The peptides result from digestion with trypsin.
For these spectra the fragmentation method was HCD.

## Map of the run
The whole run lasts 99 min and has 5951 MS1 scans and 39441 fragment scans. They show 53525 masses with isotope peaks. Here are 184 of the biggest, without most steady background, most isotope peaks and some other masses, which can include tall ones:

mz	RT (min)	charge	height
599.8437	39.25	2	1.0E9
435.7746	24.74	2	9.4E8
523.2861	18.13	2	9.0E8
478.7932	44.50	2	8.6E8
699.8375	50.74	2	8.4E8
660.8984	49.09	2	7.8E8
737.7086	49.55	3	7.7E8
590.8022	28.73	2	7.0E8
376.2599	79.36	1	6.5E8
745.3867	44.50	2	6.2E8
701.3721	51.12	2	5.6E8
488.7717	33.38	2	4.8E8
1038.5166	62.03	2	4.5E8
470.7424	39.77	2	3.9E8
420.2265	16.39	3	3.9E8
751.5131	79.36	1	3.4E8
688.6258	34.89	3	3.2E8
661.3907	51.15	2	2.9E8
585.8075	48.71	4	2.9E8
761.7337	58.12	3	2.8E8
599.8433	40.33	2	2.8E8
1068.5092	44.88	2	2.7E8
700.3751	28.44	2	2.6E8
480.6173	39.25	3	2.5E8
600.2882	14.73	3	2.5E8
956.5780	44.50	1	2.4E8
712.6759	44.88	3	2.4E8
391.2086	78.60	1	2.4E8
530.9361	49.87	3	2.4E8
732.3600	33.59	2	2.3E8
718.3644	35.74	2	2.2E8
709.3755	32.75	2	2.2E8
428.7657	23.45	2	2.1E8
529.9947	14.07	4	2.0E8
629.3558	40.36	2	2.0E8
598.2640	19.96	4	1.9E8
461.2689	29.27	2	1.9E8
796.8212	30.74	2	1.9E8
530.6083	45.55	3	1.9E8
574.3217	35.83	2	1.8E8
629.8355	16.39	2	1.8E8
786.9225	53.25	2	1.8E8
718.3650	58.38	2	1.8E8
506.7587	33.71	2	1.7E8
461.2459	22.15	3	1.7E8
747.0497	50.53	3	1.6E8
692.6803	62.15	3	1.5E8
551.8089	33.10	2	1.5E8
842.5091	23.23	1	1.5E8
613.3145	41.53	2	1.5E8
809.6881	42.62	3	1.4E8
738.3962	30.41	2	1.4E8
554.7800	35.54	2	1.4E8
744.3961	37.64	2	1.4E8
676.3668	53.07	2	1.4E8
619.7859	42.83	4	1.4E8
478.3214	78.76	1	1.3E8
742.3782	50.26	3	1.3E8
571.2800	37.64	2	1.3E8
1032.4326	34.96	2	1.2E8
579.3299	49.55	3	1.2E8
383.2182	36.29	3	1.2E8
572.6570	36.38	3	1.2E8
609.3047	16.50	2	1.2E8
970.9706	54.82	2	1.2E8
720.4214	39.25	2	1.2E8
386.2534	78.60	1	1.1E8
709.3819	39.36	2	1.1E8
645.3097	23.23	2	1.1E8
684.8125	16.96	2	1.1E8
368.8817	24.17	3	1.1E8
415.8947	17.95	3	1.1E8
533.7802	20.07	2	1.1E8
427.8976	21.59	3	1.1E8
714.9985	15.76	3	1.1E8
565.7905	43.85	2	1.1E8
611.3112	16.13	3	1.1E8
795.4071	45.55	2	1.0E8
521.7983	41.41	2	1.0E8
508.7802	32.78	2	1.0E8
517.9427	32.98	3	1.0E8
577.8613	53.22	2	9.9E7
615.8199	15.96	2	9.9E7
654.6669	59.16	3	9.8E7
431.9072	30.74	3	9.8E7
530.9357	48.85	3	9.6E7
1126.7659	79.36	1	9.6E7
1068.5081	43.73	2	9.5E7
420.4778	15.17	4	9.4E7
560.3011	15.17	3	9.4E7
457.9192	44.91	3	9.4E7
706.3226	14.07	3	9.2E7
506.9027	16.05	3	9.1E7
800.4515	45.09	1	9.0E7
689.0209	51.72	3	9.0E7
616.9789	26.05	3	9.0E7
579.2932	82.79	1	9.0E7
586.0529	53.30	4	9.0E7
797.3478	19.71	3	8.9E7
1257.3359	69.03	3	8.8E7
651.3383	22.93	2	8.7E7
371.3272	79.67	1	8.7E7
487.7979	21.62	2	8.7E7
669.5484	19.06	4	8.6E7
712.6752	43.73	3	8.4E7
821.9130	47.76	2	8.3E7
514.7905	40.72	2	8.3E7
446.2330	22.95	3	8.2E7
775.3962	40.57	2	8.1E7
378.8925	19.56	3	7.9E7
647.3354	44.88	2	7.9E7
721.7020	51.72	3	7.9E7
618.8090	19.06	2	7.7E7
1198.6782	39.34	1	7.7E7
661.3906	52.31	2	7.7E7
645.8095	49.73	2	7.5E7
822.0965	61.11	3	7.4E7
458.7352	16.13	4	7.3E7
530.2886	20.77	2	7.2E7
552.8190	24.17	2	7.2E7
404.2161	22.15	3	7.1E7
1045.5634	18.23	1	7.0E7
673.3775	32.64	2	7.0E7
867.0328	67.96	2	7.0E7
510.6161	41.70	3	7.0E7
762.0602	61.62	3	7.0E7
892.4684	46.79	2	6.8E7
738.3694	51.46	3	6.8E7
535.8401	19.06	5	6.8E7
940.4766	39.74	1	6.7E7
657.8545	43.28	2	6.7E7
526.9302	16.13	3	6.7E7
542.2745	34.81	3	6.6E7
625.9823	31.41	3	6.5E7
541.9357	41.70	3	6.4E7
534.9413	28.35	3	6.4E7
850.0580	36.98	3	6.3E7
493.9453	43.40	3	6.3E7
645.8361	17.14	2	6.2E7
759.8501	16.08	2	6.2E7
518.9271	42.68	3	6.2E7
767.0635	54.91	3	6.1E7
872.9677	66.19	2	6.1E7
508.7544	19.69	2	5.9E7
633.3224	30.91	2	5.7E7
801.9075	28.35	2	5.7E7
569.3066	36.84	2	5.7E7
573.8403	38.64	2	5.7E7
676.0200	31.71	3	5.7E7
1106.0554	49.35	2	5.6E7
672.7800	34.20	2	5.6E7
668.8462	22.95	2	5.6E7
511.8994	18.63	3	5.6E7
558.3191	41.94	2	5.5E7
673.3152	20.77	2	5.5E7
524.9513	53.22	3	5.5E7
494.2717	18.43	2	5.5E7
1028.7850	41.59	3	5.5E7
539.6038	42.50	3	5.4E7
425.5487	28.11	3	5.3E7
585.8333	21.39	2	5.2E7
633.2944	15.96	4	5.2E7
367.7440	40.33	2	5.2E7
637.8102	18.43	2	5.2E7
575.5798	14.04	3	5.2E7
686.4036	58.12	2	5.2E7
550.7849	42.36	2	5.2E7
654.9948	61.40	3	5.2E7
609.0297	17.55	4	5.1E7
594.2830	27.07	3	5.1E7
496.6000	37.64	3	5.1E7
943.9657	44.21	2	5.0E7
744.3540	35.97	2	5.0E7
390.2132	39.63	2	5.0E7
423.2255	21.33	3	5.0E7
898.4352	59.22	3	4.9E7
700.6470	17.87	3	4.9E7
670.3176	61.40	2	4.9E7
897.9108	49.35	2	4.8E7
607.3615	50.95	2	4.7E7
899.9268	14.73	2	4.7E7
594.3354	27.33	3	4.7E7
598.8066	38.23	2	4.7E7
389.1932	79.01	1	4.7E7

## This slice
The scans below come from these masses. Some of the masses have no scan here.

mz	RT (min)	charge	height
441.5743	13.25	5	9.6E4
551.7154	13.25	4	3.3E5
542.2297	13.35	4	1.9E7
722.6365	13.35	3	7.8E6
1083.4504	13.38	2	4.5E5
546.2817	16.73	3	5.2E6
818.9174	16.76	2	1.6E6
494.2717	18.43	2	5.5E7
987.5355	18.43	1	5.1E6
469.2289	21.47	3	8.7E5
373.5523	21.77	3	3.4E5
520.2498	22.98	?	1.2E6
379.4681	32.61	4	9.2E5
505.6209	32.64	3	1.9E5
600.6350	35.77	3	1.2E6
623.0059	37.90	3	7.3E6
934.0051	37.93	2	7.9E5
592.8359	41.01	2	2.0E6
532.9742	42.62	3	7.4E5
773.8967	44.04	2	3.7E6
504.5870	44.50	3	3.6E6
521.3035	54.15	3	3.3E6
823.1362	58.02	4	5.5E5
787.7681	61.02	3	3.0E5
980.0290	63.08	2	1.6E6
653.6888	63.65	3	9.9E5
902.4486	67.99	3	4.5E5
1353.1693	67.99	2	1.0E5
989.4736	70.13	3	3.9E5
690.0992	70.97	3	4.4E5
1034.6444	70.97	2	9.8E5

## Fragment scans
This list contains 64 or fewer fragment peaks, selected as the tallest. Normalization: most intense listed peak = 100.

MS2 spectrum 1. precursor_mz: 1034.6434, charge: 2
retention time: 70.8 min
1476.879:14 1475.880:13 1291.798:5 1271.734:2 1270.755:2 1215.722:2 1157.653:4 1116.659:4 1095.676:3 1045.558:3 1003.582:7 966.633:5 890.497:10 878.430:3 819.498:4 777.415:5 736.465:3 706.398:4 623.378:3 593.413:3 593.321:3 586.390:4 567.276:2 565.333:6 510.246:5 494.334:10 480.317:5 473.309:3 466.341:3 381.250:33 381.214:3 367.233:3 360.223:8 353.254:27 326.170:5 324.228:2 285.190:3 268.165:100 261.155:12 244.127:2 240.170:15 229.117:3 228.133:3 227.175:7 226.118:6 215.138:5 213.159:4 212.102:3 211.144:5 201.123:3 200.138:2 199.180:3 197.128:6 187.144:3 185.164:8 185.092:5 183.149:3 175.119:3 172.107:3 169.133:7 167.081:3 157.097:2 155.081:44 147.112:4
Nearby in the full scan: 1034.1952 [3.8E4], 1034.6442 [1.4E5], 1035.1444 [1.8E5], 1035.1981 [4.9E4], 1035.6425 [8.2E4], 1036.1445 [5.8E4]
Candidates, best first:
- IVPGLLPSPVEGPIILIVNK [high]
Ions assigned:
  147.112 y1
  185.164 a2
  213.159 b2
  244.127 y2-NH3
  261.155 y2
  360.223 y3
  367.233 b4
  473.309 y4
  480.317 b5
  586.390 y5
  966.633 y9
  1095.676 y10
  1291.798 y12
  1475.880 y14
  1476.879 y14 isotope

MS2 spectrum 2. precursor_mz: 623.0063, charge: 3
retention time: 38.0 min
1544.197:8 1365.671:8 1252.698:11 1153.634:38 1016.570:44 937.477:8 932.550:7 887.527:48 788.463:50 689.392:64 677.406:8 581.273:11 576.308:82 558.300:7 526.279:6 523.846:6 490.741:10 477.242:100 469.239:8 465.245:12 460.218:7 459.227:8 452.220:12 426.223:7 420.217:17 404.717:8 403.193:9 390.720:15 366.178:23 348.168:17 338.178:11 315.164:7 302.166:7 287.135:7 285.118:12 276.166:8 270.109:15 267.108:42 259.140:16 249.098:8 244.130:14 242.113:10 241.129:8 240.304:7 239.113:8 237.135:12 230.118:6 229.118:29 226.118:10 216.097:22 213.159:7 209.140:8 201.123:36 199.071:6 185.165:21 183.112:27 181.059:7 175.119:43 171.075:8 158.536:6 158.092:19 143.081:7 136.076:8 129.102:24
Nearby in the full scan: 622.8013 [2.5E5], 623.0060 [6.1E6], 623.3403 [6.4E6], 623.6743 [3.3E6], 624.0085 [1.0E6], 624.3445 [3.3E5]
Candidates, best first:
- IDK(+43.01)SQVHEVVLVGGSTR [fairly high]
Ions assigned:
  158.092 y1-NH3
  175.119 y1
  185.165 int VL-CO
  201.123 a2
  209.140 int VH-CO
  213.159 int VL
  216.097 int SQ
  229.118 b2
  230.118 y5-H2O++
  237.135 int VH
  239.113 int HE-CO
  244.130 b4++
  249.098 int HE-H2O
  259.140 y2-NH3
  267.108 int HE
  276.166 y2
  287.135 int DK(+43.01)
  315.164 int SQV
  348.168 int VHE-H2O
  366.178 int VHE
  403.193 y4-NH3
  420.217 y4
  426.223 b7++
  459.227 y5-H2O
  460.218 y5-NH3
  465.245 int VHEV
  469.239 b4-H2O
  477.242 y5
  490.741 b8++
  558.300 y6-H2O
  576.308 y6
  689.392 y7
  788.463 y8
  887.527 y9
  1016.570 y10
  1153.634 y11
  1252.698 y12

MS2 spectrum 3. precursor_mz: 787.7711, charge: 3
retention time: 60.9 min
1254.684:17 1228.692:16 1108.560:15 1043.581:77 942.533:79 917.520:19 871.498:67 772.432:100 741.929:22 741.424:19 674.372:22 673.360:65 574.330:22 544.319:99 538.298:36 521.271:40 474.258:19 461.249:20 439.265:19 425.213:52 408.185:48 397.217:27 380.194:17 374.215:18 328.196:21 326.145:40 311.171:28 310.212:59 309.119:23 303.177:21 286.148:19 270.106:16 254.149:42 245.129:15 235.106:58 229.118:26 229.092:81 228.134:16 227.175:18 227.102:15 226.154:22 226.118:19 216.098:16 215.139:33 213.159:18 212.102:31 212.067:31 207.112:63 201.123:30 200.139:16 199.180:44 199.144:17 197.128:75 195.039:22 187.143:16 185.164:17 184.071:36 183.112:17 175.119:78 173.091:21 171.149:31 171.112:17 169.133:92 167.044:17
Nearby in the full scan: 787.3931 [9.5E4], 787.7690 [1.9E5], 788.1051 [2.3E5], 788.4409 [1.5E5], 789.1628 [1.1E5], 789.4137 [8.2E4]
Candidates, best first: no confident match

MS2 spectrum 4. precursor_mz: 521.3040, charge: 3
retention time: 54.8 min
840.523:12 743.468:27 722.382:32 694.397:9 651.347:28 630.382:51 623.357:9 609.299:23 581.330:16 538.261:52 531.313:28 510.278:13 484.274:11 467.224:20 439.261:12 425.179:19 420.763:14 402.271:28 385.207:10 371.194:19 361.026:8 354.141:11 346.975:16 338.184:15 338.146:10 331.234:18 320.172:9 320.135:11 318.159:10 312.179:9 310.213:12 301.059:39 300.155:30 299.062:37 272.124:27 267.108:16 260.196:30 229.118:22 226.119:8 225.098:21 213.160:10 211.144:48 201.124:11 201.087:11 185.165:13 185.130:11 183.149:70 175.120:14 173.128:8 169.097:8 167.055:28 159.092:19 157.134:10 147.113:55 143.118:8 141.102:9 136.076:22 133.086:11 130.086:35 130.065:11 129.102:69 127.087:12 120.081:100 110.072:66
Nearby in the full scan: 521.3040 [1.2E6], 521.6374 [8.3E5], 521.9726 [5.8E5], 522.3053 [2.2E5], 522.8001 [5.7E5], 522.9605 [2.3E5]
Candidates, best first:
- LSHEALAPLVEAALK [high]
Ions assigned:
  110.072 Imm-H
  129.102 y1-H2O
  130.086 y1-NH3
  147.113 y1
  173.128 a2
  201.124 b2
  260.196 y2
  272.124 int EAA
  300.155 int VEA
  310.213 int PLV
  320.135 int HEA-H2O
  320.172 b3-H2O
  331.234 y3
  338.146 int HEA
  338.184 b3
  354.141 int SHE
  371.194 int VEAA
  385.207 int EALA
  402.271 y4
  420.763 y8++
  425.179 int SHEA
  467.224 b4
  531.313 y5
  538.261 b5
  581.330 int PLVEAA
  630.382 y6
  651.347 b6
  722.382 b7
  743.468 y7
  840.523 y8

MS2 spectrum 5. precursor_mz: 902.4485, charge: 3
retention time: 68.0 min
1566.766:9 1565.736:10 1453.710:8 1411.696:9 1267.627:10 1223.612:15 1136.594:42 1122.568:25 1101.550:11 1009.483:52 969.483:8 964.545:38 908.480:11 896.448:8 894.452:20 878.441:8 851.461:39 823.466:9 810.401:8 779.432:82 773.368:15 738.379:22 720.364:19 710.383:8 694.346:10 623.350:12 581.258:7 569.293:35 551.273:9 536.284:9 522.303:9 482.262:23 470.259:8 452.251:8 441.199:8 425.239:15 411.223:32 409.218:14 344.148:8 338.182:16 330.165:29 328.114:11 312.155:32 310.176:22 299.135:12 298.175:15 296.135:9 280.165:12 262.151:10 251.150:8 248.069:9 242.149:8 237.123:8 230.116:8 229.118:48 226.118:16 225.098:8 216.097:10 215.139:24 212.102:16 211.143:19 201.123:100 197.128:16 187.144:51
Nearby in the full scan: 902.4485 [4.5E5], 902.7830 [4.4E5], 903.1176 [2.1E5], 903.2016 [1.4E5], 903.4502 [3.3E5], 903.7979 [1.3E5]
Candidates, best first:
- DITLASHLIGDMSGATIDDPLSATYK [high]
Ions assigned:
  187.144 int IT-CO
  197.128 int IT-H2O
  201.123 a2
  211.143 int PL
  215.139 int IT
  216.097 int SGA
  225.098 int SH
  229.118 b2
  251.150 int HL
  280.165 int PLS-H2O
  296.135 int ASH
  298.175 int PLS
  310.176 y2
  312.155 b3-H2O
  328.114 int DDP
  330.165 b3
  338.182 int SHL
  344.148 int IDD
  409.218 int LASH
  411.223 y3
  425.239 b4-H2O
  441.199 int IDDP
  470.259 int PLSAT
  482.262 y4
  569.293 y5
  710.383 a7
  720.364 b7-H2O
  738.379 b7
  779.432 y7
  823.466 a8
  851.461 b8
  894.452 y8
  896.448 prec-H2O+++
  964.545 b9
  1009.483 y9
  1122.568 y10
  1136.594 b11
  1223.612 y11
  1267.627 b12
  1411.696 b14

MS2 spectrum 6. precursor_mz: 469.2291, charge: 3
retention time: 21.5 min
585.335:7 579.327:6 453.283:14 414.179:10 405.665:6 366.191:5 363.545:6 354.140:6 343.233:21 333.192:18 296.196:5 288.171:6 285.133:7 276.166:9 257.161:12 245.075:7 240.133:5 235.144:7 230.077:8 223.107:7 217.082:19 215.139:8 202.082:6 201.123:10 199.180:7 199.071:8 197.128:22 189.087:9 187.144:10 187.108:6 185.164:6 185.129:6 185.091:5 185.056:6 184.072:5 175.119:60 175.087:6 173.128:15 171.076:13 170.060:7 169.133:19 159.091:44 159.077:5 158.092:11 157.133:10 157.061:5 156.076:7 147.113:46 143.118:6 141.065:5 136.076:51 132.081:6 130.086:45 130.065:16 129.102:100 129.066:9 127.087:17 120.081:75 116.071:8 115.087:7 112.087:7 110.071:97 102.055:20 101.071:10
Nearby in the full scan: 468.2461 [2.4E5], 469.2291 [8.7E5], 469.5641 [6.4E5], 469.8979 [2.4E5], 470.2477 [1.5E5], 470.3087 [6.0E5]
Candidates, best first:
- KTDESEHFVWK [fairly high]
Ions assigned:
  102.055 Imm-E
  110.071 Imm-H
  120.081 Imm-F
  129.102 y1-H2O
  130.086 y1-NH3
  147.113 y1
  159.091 Imm-W
  333.192 y2
  354.140 int SEH
  405.665 b7-NH3++
  414.179 b7++
  579.327 y4

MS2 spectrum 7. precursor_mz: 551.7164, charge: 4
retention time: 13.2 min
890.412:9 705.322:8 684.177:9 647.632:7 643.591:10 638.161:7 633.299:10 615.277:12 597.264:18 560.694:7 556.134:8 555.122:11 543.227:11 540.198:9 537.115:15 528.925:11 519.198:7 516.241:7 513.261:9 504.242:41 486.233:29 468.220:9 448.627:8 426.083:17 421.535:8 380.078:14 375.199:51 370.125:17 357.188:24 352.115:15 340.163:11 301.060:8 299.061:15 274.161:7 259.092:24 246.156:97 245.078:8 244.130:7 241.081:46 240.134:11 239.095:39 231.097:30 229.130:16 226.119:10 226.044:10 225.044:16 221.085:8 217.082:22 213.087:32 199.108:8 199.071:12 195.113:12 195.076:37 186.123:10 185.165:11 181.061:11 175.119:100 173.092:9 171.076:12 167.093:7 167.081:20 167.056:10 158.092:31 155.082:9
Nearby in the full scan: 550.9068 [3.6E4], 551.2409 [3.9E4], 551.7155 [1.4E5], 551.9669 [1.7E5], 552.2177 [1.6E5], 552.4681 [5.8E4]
Candidates, best first:
- EEEEEEEERKSEEEEAR + a calcium ion in place of two protons (+37.947 Da) (site open) [fairly high]
Ions assigned:
  158.092 y1-NH3
  175.119 y1
  199.071 int SE-H2O
  217.082 int SE
  229.130 y2-NH3
  231.097 a2
  241.081 b2-H2O
  246.156 y2
  259.092 b2
  357.188 y3-H2O
  375.199 y3
  421.535 y10+++
  426.083 b3
  486.233 y4-H2O
  504.242 y4
  537.115 b4-H2O
  555.122 b4
  615.277 y5-H2O
  684.177 b5

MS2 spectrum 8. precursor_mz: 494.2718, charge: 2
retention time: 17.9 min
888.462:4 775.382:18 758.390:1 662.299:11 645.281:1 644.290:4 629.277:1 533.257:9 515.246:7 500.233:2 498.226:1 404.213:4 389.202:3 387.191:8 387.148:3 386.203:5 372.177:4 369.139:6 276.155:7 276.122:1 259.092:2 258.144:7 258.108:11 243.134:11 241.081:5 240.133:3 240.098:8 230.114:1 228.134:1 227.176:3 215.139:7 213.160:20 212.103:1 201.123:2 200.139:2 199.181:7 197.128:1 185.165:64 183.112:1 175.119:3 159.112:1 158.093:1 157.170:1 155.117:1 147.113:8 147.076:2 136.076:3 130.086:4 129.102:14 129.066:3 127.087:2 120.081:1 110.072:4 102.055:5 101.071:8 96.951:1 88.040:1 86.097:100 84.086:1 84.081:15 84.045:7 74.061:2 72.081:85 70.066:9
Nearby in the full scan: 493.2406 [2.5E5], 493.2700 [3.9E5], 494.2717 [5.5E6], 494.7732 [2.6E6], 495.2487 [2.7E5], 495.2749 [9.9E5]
Candidates, best first:
- VLLEEQEK [high]
Ions assigned:
  72.081 Imm-V
  84.045 Imm-E-H2O
  84.081 Imm-K-NH3
  86.097 Imm-L/I
  101.071 Imm-Q
  102.055 Imm-E
  129.102 y1-H2O
  130.086 y1-NH3
  147.113 y1
  185.165 a2
  199.181 int LL-CO
  213.160 b2
  215.139 int LE-CO
  227.176 int LL
  230.114 int EQ-CO
  240.098 int EQ-H2O
  241.081 int EE-H2O
  243.134 int LE
  258.108 int EQ
  258.144 y2-H2O
  259.092 int EE
  276.155 y2
  369.139 int EEQ-H2O
  372.177 int LEE
  386.203 y3-H2O
  387.148 int EEQ
  387.191 y3-NH3
  404.213 y3
  500.233 int LEEQ
  515.246 y4-H2O
  533.257 y4
  644.290 y5-H2O
  662.299 y5
  775.382 y6
  888.462 y7

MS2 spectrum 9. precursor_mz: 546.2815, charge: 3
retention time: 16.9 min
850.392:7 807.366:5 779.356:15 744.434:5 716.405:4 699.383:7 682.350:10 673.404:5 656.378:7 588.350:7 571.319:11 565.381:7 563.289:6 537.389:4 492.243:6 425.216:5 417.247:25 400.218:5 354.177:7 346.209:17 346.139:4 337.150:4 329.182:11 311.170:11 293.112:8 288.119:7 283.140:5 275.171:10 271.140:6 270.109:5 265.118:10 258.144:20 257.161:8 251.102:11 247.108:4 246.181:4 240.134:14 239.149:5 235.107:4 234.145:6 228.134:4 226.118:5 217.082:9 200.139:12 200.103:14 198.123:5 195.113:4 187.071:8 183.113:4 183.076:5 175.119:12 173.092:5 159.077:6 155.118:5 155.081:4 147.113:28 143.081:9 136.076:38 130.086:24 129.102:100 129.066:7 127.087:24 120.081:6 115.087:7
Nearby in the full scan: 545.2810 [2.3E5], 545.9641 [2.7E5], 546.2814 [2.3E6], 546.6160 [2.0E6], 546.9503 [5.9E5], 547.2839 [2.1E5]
Candidates, best first:
- AKEYATDAAQK(+43.01)AAQK [fairly high]
Ions assigned:
  115.087 int AA-CO
  129.102 y1-H2O
  130.086 y1-NH3
  136.076 Imm-Y
  143.081 int AA
  147.113 y1
  155.081 int AT-H2O
  159.077 int DA-CO
  173.092 int AT
  183.113 b2-NH3
  187.071 int DA
  200.103 int AQ
  200.139 b2
  217.082 int TD
  235.107 int YA
  257.161 y2-H2O
  258.144 y2-NH3
  265.118 int EY-CO
  270.109 int ATD-H2O
  271.140 int AAQ
  275.171 y2
  288.119 int ATD
  293.112 int EY
  311.170 b3-H2O
  329.182 b3
  346.209 y3
  400.218 y4-NH3
  417.247 y4
  492.243 b4
  563.289 b5
  571.319 y5-NH3
  588.350 y5
  699.383 y6-NH3
  716.405 y6
  779.356 b7
  850.392 b8

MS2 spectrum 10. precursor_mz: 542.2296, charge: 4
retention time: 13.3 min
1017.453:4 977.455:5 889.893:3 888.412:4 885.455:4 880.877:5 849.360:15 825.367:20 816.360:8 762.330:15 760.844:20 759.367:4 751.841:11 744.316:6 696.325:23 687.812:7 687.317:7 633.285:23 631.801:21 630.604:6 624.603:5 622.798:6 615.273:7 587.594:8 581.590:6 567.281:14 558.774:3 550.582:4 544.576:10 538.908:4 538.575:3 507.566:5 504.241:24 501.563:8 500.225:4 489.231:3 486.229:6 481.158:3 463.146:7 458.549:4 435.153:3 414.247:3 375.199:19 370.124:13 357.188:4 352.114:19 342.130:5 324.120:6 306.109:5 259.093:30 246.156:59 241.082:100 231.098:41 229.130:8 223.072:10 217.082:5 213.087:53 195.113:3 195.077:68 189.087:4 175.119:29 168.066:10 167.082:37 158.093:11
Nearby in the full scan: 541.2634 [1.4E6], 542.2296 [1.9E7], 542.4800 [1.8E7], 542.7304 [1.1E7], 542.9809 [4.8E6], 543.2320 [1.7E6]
Compared with scan 7, this peptide measures about 37.95 Da lighter. Recurring here: that scan's b2, y1, y2, y3 and y4.
Candidates, best first:
- EEEEEEEERKSEEEEAR [high]
Ions assigned:
  158.093 y1-NH3
  175.119 y1
  189.087 int SE-CO
  217.082 int SE
  229.130 y2-NH3
  231.098 a2
  241.082 b2-H2O
  246.156 y2
  259.093 b2
  357.188 y3-H2O
  370.124 b3-H2O
  375.199 y3
  414.247 int ERK
  486.229 y4-H2O
  489.231 y8++
  504.241 y4
  507.566 y12+++
  550.582 y13+++
  558.774 y9-NH3++
  567.281 y9++
  615.273 y5-H2O
  622.798 y10-H2O++
  631.801 y10++
  633.285 y5
  687.317 y11-H2O++
  687.812 y11-NH3++
  696.325 y11++
  744.316 y6-H2O
  751.841 y12-H2O++
  760.844 y12++
  762.330 y6
  816.360 y13-H2O++
  825.367 y13++
  849.360 y7
  880.877 y14-H2O++
  889.893 y14++
  977.455 y8

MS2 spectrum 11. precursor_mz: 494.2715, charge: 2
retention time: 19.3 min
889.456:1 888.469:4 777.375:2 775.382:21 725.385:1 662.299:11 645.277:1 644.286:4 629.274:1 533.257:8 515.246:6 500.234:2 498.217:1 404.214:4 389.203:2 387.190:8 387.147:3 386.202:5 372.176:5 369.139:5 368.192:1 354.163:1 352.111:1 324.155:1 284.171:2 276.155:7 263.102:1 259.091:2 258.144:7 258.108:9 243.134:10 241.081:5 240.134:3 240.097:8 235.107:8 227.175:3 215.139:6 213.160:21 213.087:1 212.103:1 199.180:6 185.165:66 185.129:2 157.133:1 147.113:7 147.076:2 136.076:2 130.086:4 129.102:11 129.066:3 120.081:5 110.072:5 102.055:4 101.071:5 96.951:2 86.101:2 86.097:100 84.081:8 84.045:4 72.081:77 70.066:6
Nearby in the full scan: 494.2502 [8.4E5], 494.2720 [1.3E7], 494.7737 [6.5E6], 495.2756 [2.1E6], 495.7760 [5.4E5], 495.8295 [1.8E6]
Same precursor as scan 8. The peaks in common include scan 8's b2, y1, y2, y3, y4, y5, y6 and y7.
Candidates, best first:
- VLLEEQEK [high]
Ions assigned:
  72.081 Imm-V
  84.045 Imm-E-H2O
  84.081 Imm-K-NH3
  86.097 Imm-L/I
  101.071 Imm-Q
  102.055 Imm-E
  129.102 y1-H2O
  130.086 y1-NH3
  147.113 y1
  185.165 a2
  199.180 int LL-CO
  213.160 b2
  215.139 int LE-CO
  227.175 int LL
  240.097 int EQ-H2O
  241.081 int EE-H2O
  243.134 int LE
  258.108 int EQ
  258.144 y2-H2O
  259.091 int EE
  276.155 y2
  354.163 int LEE-H2O
  372.176 int LEE
  386.202 y3-H2O
  387.190 y3-NH3
  404.214 y3
  500.234 int LEEQ
  515.246 y4-H2O
  533.257 y4
  644.286 y5-H2O
  645.277 y5-NH3
  662.299 y5
  775.382 y6
  888.469 y7

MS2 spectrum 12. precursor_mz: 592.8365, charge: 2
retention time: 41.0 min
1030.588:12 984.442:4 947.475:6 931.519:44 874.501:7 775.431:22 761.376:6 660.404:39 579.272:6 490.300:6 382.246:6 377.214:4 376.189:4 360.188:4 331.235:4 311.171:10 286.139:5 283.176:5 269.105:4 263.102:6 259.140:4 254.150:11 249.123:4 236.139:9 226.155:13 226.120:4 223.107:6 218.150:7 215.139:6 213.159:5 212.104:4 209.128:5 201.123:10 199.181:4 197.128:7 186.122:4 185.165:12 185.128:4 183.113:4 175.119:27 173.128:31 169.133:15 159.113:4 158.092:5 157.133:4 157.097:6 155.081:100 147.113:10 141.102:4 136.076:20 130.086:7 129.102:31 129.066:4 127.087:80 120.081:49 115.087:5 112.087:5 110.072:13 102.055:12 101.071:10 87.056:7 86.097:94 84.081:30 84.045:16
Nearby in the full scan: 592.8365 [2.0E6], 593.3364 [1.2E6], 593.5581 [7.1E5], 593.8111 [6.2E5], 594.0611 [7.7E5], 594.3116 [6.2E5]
Candidates, best first:
- GPVGVDGLLTTR [high]
Ions assigned:
  86.097 Imm-L/I
  112.087 Imm-R-NH3
  127.087 a2
  129.102 int VG-CO
  155.081 b2
  157.097 int VG
  158.092 y1-NH3
  169.133 int PV-CO
  175.119 y1
  197.128 int PV
  215.139 int LT
  226.155 a3
  236.139 b3-H2O
  254.150 b3
  259.140 y2-NH3
  283.176 a4
  286.139 int DGL
  311.171 b4
  360.188 y3-NH3
  377.214 y3
  490.300 y4
  660.404 y6
  775.431 y7
  874.501 y8
  931.519 y9
  1030.588 y10

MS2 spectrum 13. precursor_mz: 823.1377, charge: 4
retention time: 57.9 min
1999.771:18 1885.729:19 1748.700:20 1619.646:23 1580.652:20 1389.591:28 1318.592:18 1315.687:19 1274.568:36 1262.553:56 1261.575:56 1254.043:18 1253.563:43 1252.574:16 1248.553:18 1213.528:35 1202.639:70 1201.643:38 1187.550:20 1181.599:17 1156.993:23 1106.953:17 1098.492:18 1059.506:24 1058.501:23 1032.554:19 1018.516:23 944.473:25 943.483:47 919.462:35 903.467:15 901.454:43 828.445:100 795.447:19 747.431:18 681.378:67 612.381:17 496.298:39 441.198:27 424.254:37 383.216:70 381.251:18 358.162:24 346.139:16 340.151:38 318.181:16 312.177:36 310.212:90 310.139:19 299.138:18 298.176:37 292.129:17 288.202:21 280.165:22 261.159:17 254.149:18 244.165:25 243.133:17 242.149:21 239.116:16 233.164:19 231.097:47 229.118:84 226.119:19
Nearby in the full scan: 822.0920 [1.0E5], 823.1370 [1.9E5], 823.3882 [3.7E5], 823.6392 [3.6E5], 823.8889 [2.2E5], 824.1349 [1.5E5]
Candidates, best first:
- EVETPVLPLVNVNHEDDDSEDDFGQLAHR [high]
Ions assigned:
  229.118 b2
  231.097 int ET
  242.149 int QL
  280.165 int TPV-H2O
  298.176 int TPV
  310.212 int PVL
  312.177 y2
  340.151 b3-H2O
  358.162 b3
  383.216 y3
  424.254 int PLVN
  441.198 b4-H2O
  496.298 y4
  681.378 y6
  828.445 y7
  943.483 y8
  1058.501 y9
  1059.506 y9 isotope
  1106.953 y19++
  1187.550 y10
  1252.574 y22-H2O++
  1261.575 y22++
  1274.568 y11
  1389.591 y12
  1619.646 y14
  1748.700 y15
  1885.729 y16
  1999.771 y17

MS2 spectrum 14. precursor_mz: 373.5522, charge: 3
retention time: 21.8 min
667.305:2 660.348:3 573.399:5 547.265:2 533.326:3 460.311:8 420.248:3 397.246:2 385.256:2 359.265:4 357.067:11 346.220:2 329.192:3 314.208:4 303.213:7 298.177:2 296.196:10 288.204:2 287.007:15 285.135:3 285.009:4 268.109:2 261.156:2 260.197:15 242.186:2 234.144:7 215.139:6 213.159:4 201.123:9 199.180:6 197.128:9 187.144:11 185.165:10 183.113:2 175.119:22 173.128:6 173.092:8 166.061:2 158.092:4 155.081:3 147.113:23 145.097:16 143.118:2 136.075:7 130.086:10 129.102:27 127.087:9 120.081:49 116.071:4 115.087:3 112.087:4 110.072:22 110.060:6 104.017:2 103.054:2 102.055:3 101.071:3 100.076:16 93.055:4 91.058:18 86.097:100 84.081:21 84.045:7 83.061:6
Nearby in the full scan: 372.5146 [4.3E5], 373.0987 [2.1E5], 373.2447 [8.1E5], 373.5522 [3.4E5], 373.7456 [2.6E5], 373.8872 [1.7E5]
Candidates, best first: unidentified

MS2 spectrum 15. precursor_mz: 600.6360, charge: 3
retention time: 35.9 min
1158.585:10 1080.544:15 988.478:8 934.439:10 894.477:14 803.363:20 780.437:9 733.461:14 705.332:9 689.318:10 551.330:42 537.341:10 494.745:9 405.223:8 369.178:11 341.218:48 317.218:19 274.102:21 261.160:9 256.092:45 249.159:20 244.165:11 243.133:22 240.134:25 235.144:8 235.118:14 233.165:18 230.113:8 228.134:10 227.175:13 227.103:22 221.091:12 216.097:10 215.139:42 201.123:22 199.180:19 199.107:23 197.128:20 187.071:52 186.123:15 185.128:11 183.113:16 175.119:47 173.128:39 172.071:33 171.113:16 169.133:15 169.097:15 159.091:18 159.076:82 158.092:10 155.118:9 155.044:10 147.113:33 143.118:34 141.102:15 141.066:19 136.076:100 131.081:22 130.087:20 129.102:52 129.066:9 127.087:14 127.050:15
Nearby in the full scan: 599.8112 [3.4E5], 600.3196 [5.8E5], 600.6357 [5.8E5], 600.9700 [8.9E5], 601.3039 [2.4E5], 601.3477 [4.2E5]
Candidates, best first:
- DASLYGLGENTQPHGIK [high]
Ions assigned:
  129.102 y1-H2O
  130.087 y1-NH3
  136.076 Imm-Y
  147.113 y1
  159.076 a2
  187.071 b2
  228.134 int GLG
  256.092 b3-H2O
  274.102 b3
  317.218 y3
  369.178 b4-H2O
  405.223 int PHGI
  551.330 y5
  780.437 y7
  894.477 y8
  1080.544 y10

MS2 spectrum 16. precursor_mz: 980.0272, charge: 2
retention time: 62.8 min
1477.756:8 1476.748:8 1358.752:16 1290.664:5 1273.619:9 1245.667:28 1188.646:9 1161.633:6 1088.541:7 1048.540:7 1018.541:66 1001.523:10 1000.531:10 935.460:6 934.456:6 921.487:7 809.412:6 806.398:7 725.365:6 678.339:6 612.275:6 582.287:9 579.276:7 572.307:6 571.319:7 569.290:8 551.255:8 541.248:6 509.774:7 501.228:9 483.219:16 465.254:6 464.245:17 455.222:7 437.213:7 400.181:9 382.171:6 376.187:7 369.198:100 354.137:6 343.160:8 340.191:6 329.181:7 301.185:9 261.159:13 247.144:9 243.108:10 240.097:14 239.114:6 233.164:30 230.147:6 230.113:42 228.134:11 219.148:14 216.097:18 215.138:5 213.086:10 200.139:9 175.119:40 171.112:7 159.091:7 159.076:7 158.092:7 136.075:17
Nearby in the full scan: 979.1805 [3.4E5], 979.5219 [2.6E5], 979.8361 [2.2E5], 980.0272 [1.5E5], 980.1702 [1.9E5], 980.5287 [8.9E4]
Candidates, best first:
- TGGLGDVLGGLPPALSANGHR [fairly high]
Ions assigned:
  158.092 y1-NH3
  159.076 b2
  175.119 y1
  216.097 b3
  228.134 int GGL
  243.108 int ANG
  301.185 a4
  329.181 b4
  343.160 int GLGD
  369.198 y3
  483.219 b6-H2O
  501.228 b6
  582.287 b7-H2O
  809.412 b10-H2O
  1001.523 y10-H2O

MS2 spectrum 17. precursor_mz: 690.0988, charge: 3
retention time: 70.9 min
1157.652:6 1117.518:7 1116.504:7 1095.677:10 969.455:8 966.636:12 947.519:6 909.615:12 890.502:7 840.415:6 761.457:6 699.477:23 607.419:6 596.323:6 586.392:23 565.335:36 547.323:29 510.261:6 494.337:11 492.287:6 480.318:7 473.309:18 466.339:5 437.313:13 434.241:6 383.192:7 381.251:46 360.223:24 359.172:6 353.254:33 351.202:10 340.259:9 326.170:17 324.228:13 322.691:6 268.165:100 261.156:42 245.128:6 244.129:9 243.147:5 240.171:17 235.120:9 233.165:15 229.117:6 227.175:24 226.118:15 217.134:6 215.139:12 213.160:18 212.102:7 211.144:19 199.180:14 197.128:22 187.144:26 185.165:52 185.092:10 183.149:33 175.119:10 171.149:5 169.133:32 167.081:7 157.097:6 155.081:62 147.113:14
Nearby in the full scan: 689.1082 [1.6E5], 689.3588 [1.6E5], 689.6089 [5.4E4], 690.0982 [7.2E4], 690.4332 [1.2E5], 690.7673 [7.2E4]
Same neutral mass as scan 1, in a different charge state and at about the same time. The peaks in common include that scan's b5, y1, y2, y3, y4, y5, y9 and y10.
Candidates, best first:
- IVPGLLPSPVEGPIILIVNK [high]
Ions assigned:
  147.113 y1
  185.165 a2
  213.160 b2
  243.147 y2-H2O
  244.129 y2-NH3
  261.156 y2
  268.165 int PGL
  324.228 int LLP
  326.170 int PVE
  340.259 int IIL
  360.223 y3
  381.251 int PGLL
  383.192 int PVEG
  437.313 int PIIL
  473.309 y4
  480.318 b5
  565.335 int PGLLPS
  586.392 y5
  699.477 y6
  909.615 y8
  966.636 y9
  1095.677 y10

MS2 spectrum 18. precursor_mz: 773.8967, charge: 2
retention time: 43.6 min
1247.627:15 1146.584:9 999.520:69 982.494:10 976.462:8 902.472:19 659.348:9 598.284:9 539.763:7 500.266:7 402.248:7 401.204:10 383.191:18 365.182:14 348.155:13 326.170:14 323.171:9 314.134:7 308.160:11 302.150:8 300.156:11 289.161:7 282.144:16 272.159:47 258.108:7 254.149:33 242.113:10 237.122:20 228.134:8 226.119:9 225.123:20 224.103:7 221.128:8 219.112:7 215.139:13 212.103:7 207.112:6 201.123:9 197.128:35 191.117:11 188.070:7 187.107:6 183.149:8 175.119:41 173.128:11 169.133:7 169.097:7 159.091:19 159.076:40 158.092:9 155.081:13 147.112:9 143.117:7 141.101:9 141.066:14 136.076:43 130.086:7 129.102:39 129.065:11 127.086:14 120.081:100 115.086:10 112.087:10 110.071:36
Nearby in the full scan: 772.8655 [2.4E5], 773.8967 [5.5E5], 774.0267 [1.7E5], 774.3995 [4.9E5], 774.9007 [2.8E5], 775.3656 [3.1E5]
Candidates, best first:
- E(+57.02)LTFPGSVQEINR [low]
- (+57.02)-ELTFPGSVQEINR [very low]
Ions assigned under the best match:
  112.087 Imm-R-NH3
  120.081 Imm-F
  127.086 int PG-CO
  155.081 int PG
  158.092 y1-NH3
  159.076 a1
  169.097 int SV-H2O
  175.119 y1
  187.107 int SV
  197.128 int LT-H2O
  215.139 int LT
  224.103 int PGS-H2O
  228.134 int VQ
  242.113 int PGS
  258.108 int QE
  272.159 a2
  282.144 b2-H2O
  289.161 y2
  300.156 b2
  302.150 int FPG
  383.191 b3-H2O
  401.204 b3
  402.248 y3
  500.266 y9++
  598.284 int PGSVQE
  659.348 y5
  902.472 y8
  982.494 y9-NH3
  999.520 y9
  1146.584 y10
  1247.627 y11

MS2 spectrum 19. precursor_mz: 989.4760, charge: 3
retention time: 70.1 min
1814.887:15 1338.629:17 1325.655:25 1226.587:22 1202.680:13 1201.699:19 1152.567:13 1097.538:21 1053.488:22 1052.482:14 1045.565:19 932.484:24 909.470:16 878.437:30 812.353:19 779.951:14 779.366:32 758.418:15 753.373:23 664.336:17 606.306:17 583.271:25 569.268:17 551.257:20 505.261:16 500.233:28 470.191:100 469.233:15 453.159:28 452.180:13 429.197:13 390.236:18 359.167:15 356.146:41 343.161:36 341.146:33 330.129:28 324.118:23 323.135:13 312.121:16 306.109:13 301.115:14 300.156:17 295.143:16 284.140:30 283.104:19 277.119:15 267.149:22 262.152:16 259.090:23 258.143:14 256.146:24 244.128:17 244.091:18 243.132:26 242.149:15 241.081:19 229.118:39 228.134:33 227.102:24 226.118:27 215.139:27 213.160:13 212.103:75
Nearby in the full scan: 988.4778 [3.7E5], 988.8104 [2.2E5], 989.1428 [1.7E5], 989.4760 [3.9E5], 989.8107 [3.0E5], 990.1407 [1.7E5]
Candidates, best first:
- NPEEIPWGEVGADFVVESTGVFTDKDK isolated at M+1 [high]
Ions assigned:
  212.103 b2
  228.134 int VGA
  244.091 int GAD
  244.128 y2-H2O
  258.143 int TGV
  295.143 y5-NH3++
  323.135 b3-H2O
  324.118 b3-NH3
  341.146 b3
  343.161 int GEVG
  356.146 int PEE
  390.236 y3
  452.180 b4-H2O
  453.159 b4-NH3
  470.191 b4
  505.261 y4
  569.268 int PWGEV
  583.271 b5
  606.306 y5
  753.373 y6
  909.470 y8
  1052.482 b9
  1053.488 b9 isotope
  1097.538 y10
  1226.587 y11
  1325.655 y12
  1814.887 y17

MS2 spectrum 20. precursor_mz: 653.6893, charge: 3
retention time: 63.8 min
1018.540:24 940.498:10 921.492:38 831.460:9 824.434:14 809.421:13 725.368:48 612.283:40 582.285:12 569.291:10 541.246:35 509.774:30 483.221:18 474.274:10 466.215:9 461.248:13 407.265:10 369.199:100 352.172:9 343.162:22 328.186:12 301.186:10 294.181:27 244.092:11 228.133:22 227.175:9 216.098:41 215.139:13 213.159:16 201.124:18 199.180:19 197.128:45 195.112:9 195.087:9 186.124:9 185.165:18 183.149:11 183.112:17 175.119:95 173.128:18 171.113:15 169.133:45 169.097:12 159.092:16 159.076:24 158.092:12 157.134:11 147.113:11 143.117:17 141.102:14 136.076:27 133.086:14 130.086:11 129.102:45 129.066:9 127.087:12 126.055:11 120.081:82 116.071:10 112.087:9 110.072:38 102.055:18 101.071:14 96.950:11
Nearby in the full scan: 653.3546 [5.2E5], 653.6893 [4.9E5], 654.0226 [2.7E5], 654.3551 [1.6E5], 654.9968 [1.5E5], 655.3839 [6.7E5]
The same neutral mass as scan 16, in a different charge state. The peaks in common include that scan's b2, b3, y1 and y3.
Candidates, best first:
- TGGLGDVLGGLPPALSANGHR [fairly high]
Ions assigned:
  110.072 Imm-H
  112.087 Imm-R-NH3
  158.092 y1-NH3
  159.076 b2
  175.119 y1
  216.098 b3
  228.133 int GGL
  328.186 int DVL
  343.162 int GLGD
  352.172 y3-NH3
  369.199 y3
  466.215 y4-NH3
  483.221 b6-H2O
  582.285 b7-H2O
  809.421 b10-H2O

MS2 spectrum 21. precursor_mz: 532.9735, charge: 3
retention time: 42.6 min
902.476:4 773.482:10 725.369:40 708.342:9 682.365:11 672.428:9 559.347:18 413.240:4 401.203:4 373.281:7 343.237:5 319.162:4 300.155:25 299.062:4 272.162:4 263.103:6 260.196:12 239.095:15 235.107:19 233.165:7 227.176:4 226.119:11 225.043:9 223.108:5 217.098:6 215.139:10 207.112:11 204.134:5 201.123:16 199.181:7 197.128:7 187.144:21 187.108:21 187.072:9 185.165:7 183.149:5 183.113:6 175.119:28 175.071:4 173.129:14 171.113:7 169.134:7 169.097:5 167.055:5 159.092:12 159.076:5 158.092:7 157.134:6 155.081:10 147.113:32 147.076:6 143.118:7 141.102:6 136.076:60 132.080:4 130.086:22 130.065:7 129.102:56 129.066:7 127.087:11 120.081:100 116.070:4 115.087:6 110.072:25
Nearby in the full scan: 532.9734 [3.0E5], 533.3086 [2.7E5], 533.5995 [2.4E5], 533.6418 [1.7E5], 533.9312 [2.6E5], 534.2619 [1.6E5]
Candidates, best first:
- RPK(+43.01)AGGDVTLGELLK [low]
- (+43.01)-RPKAGGDVTLGELLK [very low]
Ions assigned under the best match:
  129.102 y1-H2O
  130.086 y1-NH3
  147.113 y1
  187.144 y3++
  260.196 y2
  272.162 int TLG
  300.155 int LGE
  373.281 y3
  401.203 int TLGE
  413.240 int LGEL
  559.347 y5
  672.428 y6
  708.342 b7-NH3
  725.369 b7
  773.482 y7

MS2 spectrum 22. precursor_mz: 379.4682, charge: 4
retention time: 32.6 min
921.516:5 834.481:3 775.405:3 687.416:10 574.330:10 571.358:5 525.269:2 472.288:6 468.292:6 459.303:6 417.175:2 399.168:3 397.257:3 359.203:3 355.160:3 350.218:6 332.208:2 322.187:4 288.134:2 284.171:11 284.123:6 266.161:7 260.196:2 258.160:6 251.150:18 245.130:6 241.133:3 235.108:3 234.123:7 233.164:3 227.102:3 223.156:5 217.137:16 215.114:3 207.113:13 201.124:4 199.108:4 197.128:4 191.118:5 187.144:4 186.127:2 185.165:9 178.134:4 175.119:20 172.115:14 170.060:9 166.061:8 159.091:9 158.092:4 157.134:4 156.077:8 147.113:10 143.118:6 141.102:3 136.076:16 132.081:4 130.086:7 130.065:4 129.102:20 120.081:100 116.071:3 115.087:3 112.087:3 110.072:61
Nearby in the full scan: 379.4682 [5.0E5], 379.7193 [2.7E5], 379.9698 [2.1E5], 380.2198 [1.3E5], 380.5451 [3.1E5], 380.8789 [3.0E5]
Candidates, best first:
- MLVLHPEGAVALHK [fairly high]
Ions assigned:
  110.072 Imm-H
  129.102 y1-H2O
  130.086 y1-NH3
  147.113 y1
  217.137 a2
  245.130 b2
  266.161 y2-H2O
  284.123 int PEG
  284.171 y2
  322.187 int ALH
  350.218 int VLH
  355.160 int PEGA
  397.257 y3
  468.292 y4
  525.269 int PEGAVA
  921.516 y9

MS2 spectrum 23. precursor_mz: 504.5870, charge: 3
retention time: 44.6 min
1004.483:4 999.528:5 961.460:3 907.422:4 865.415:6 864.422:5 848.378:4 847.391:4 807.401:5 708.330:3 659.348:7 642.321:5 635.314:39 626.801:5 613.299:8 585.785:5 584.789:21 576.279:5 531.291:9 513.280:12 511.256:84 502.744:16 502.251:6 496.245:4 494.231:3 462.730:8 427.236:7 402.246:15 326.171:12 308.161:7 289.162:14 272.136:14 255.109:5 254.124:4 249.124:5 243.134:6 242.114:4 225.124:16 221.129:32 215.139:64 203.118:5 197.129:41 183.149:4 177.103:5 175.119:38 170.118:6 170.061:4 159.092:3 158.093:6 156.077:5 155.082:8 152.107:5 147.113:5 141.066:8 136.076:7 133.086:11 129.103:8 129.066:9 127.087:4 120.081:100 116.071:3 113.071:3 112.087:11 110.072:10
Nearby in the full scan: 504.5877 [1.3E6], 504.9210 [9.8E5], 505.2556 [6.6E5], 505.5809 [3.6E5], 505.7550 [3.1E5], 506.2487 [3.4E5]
Candidates, best first: unidentified

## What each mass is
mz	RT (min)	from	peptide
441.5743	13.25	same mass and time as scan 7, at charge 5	EEEEEEEERKSEEEEAR with a calcium ion in place of two protons (+37.947 Da) (unlocalised)
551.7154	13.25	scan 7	EEEEEEEERKSEEEEAR with a calcium ion in place of two protons (+37.947 Da) (unlocalised)
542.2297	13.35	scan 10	EEEEEEEERKSEEEEAR
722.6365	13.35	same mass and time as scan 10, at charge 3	EEEEEEEERKSEEEEAR
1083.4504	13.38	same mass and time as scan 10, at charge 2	EEEEEEEERKSEEEEAR
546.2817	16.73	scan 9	AKEYATDAAQK(+43.01)AAQK
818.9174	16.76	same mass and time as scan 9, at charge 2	AKEYATDAAQK(+43.01)AAQK
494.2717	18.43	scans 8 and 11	VLLEEQEK
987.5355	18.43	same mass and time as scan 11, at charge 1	VLLEEQEK
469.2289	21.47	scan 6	KTDESEHFVWK
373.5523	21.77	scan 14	unlabelled
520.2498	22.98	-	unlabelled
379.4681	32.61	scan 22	MLVLHPEGAVALHK
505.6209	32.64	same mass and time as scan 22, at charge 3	MLVLHPEGAVALHK
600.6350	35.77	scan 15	DASLYGLGENTQPHGIK
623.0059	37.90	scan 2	IDK(+43.01)SQVHEVVLVGGSTR
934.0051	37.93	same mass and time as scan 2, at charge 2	IDK(+43.01)SQVHEVVLVGGSTR
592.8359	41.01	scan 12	GPVGVDGLLTTR
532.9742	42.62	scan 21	RPK(+43.01)AGGDVTLGELLK (uncertain)
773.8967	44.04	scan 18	E(+57.02)LTFPGSVQEINR (uncertain)
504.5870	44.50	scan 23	unlabelled
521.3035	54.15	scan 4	LSHEALAPLVEAALK
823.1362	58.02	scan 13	EVETPVLPLVNVNHEDDDSEDDFGQLAHR
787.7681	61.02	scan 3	unlabelled
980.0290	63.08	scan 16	TGGLGDVLGGLPPALSANGHR
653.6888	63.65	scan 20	TGGLGDVLGGLPPALSANGHR
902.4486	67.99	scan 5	DITLASHLIGDMSGATIDDPLSATYK
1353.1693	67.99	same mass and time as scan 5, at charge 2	DITLASHLIGDMSGATIDDPLSATYK
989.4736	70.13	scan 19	NPEEIPWGEVGADFVVESTGVFTDKDK isolated at M+1
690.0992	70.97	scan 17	IVPGLLPSPVEGPIILIVNK
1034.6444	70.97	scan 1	IVPGLLPSPVEGPIILIVNK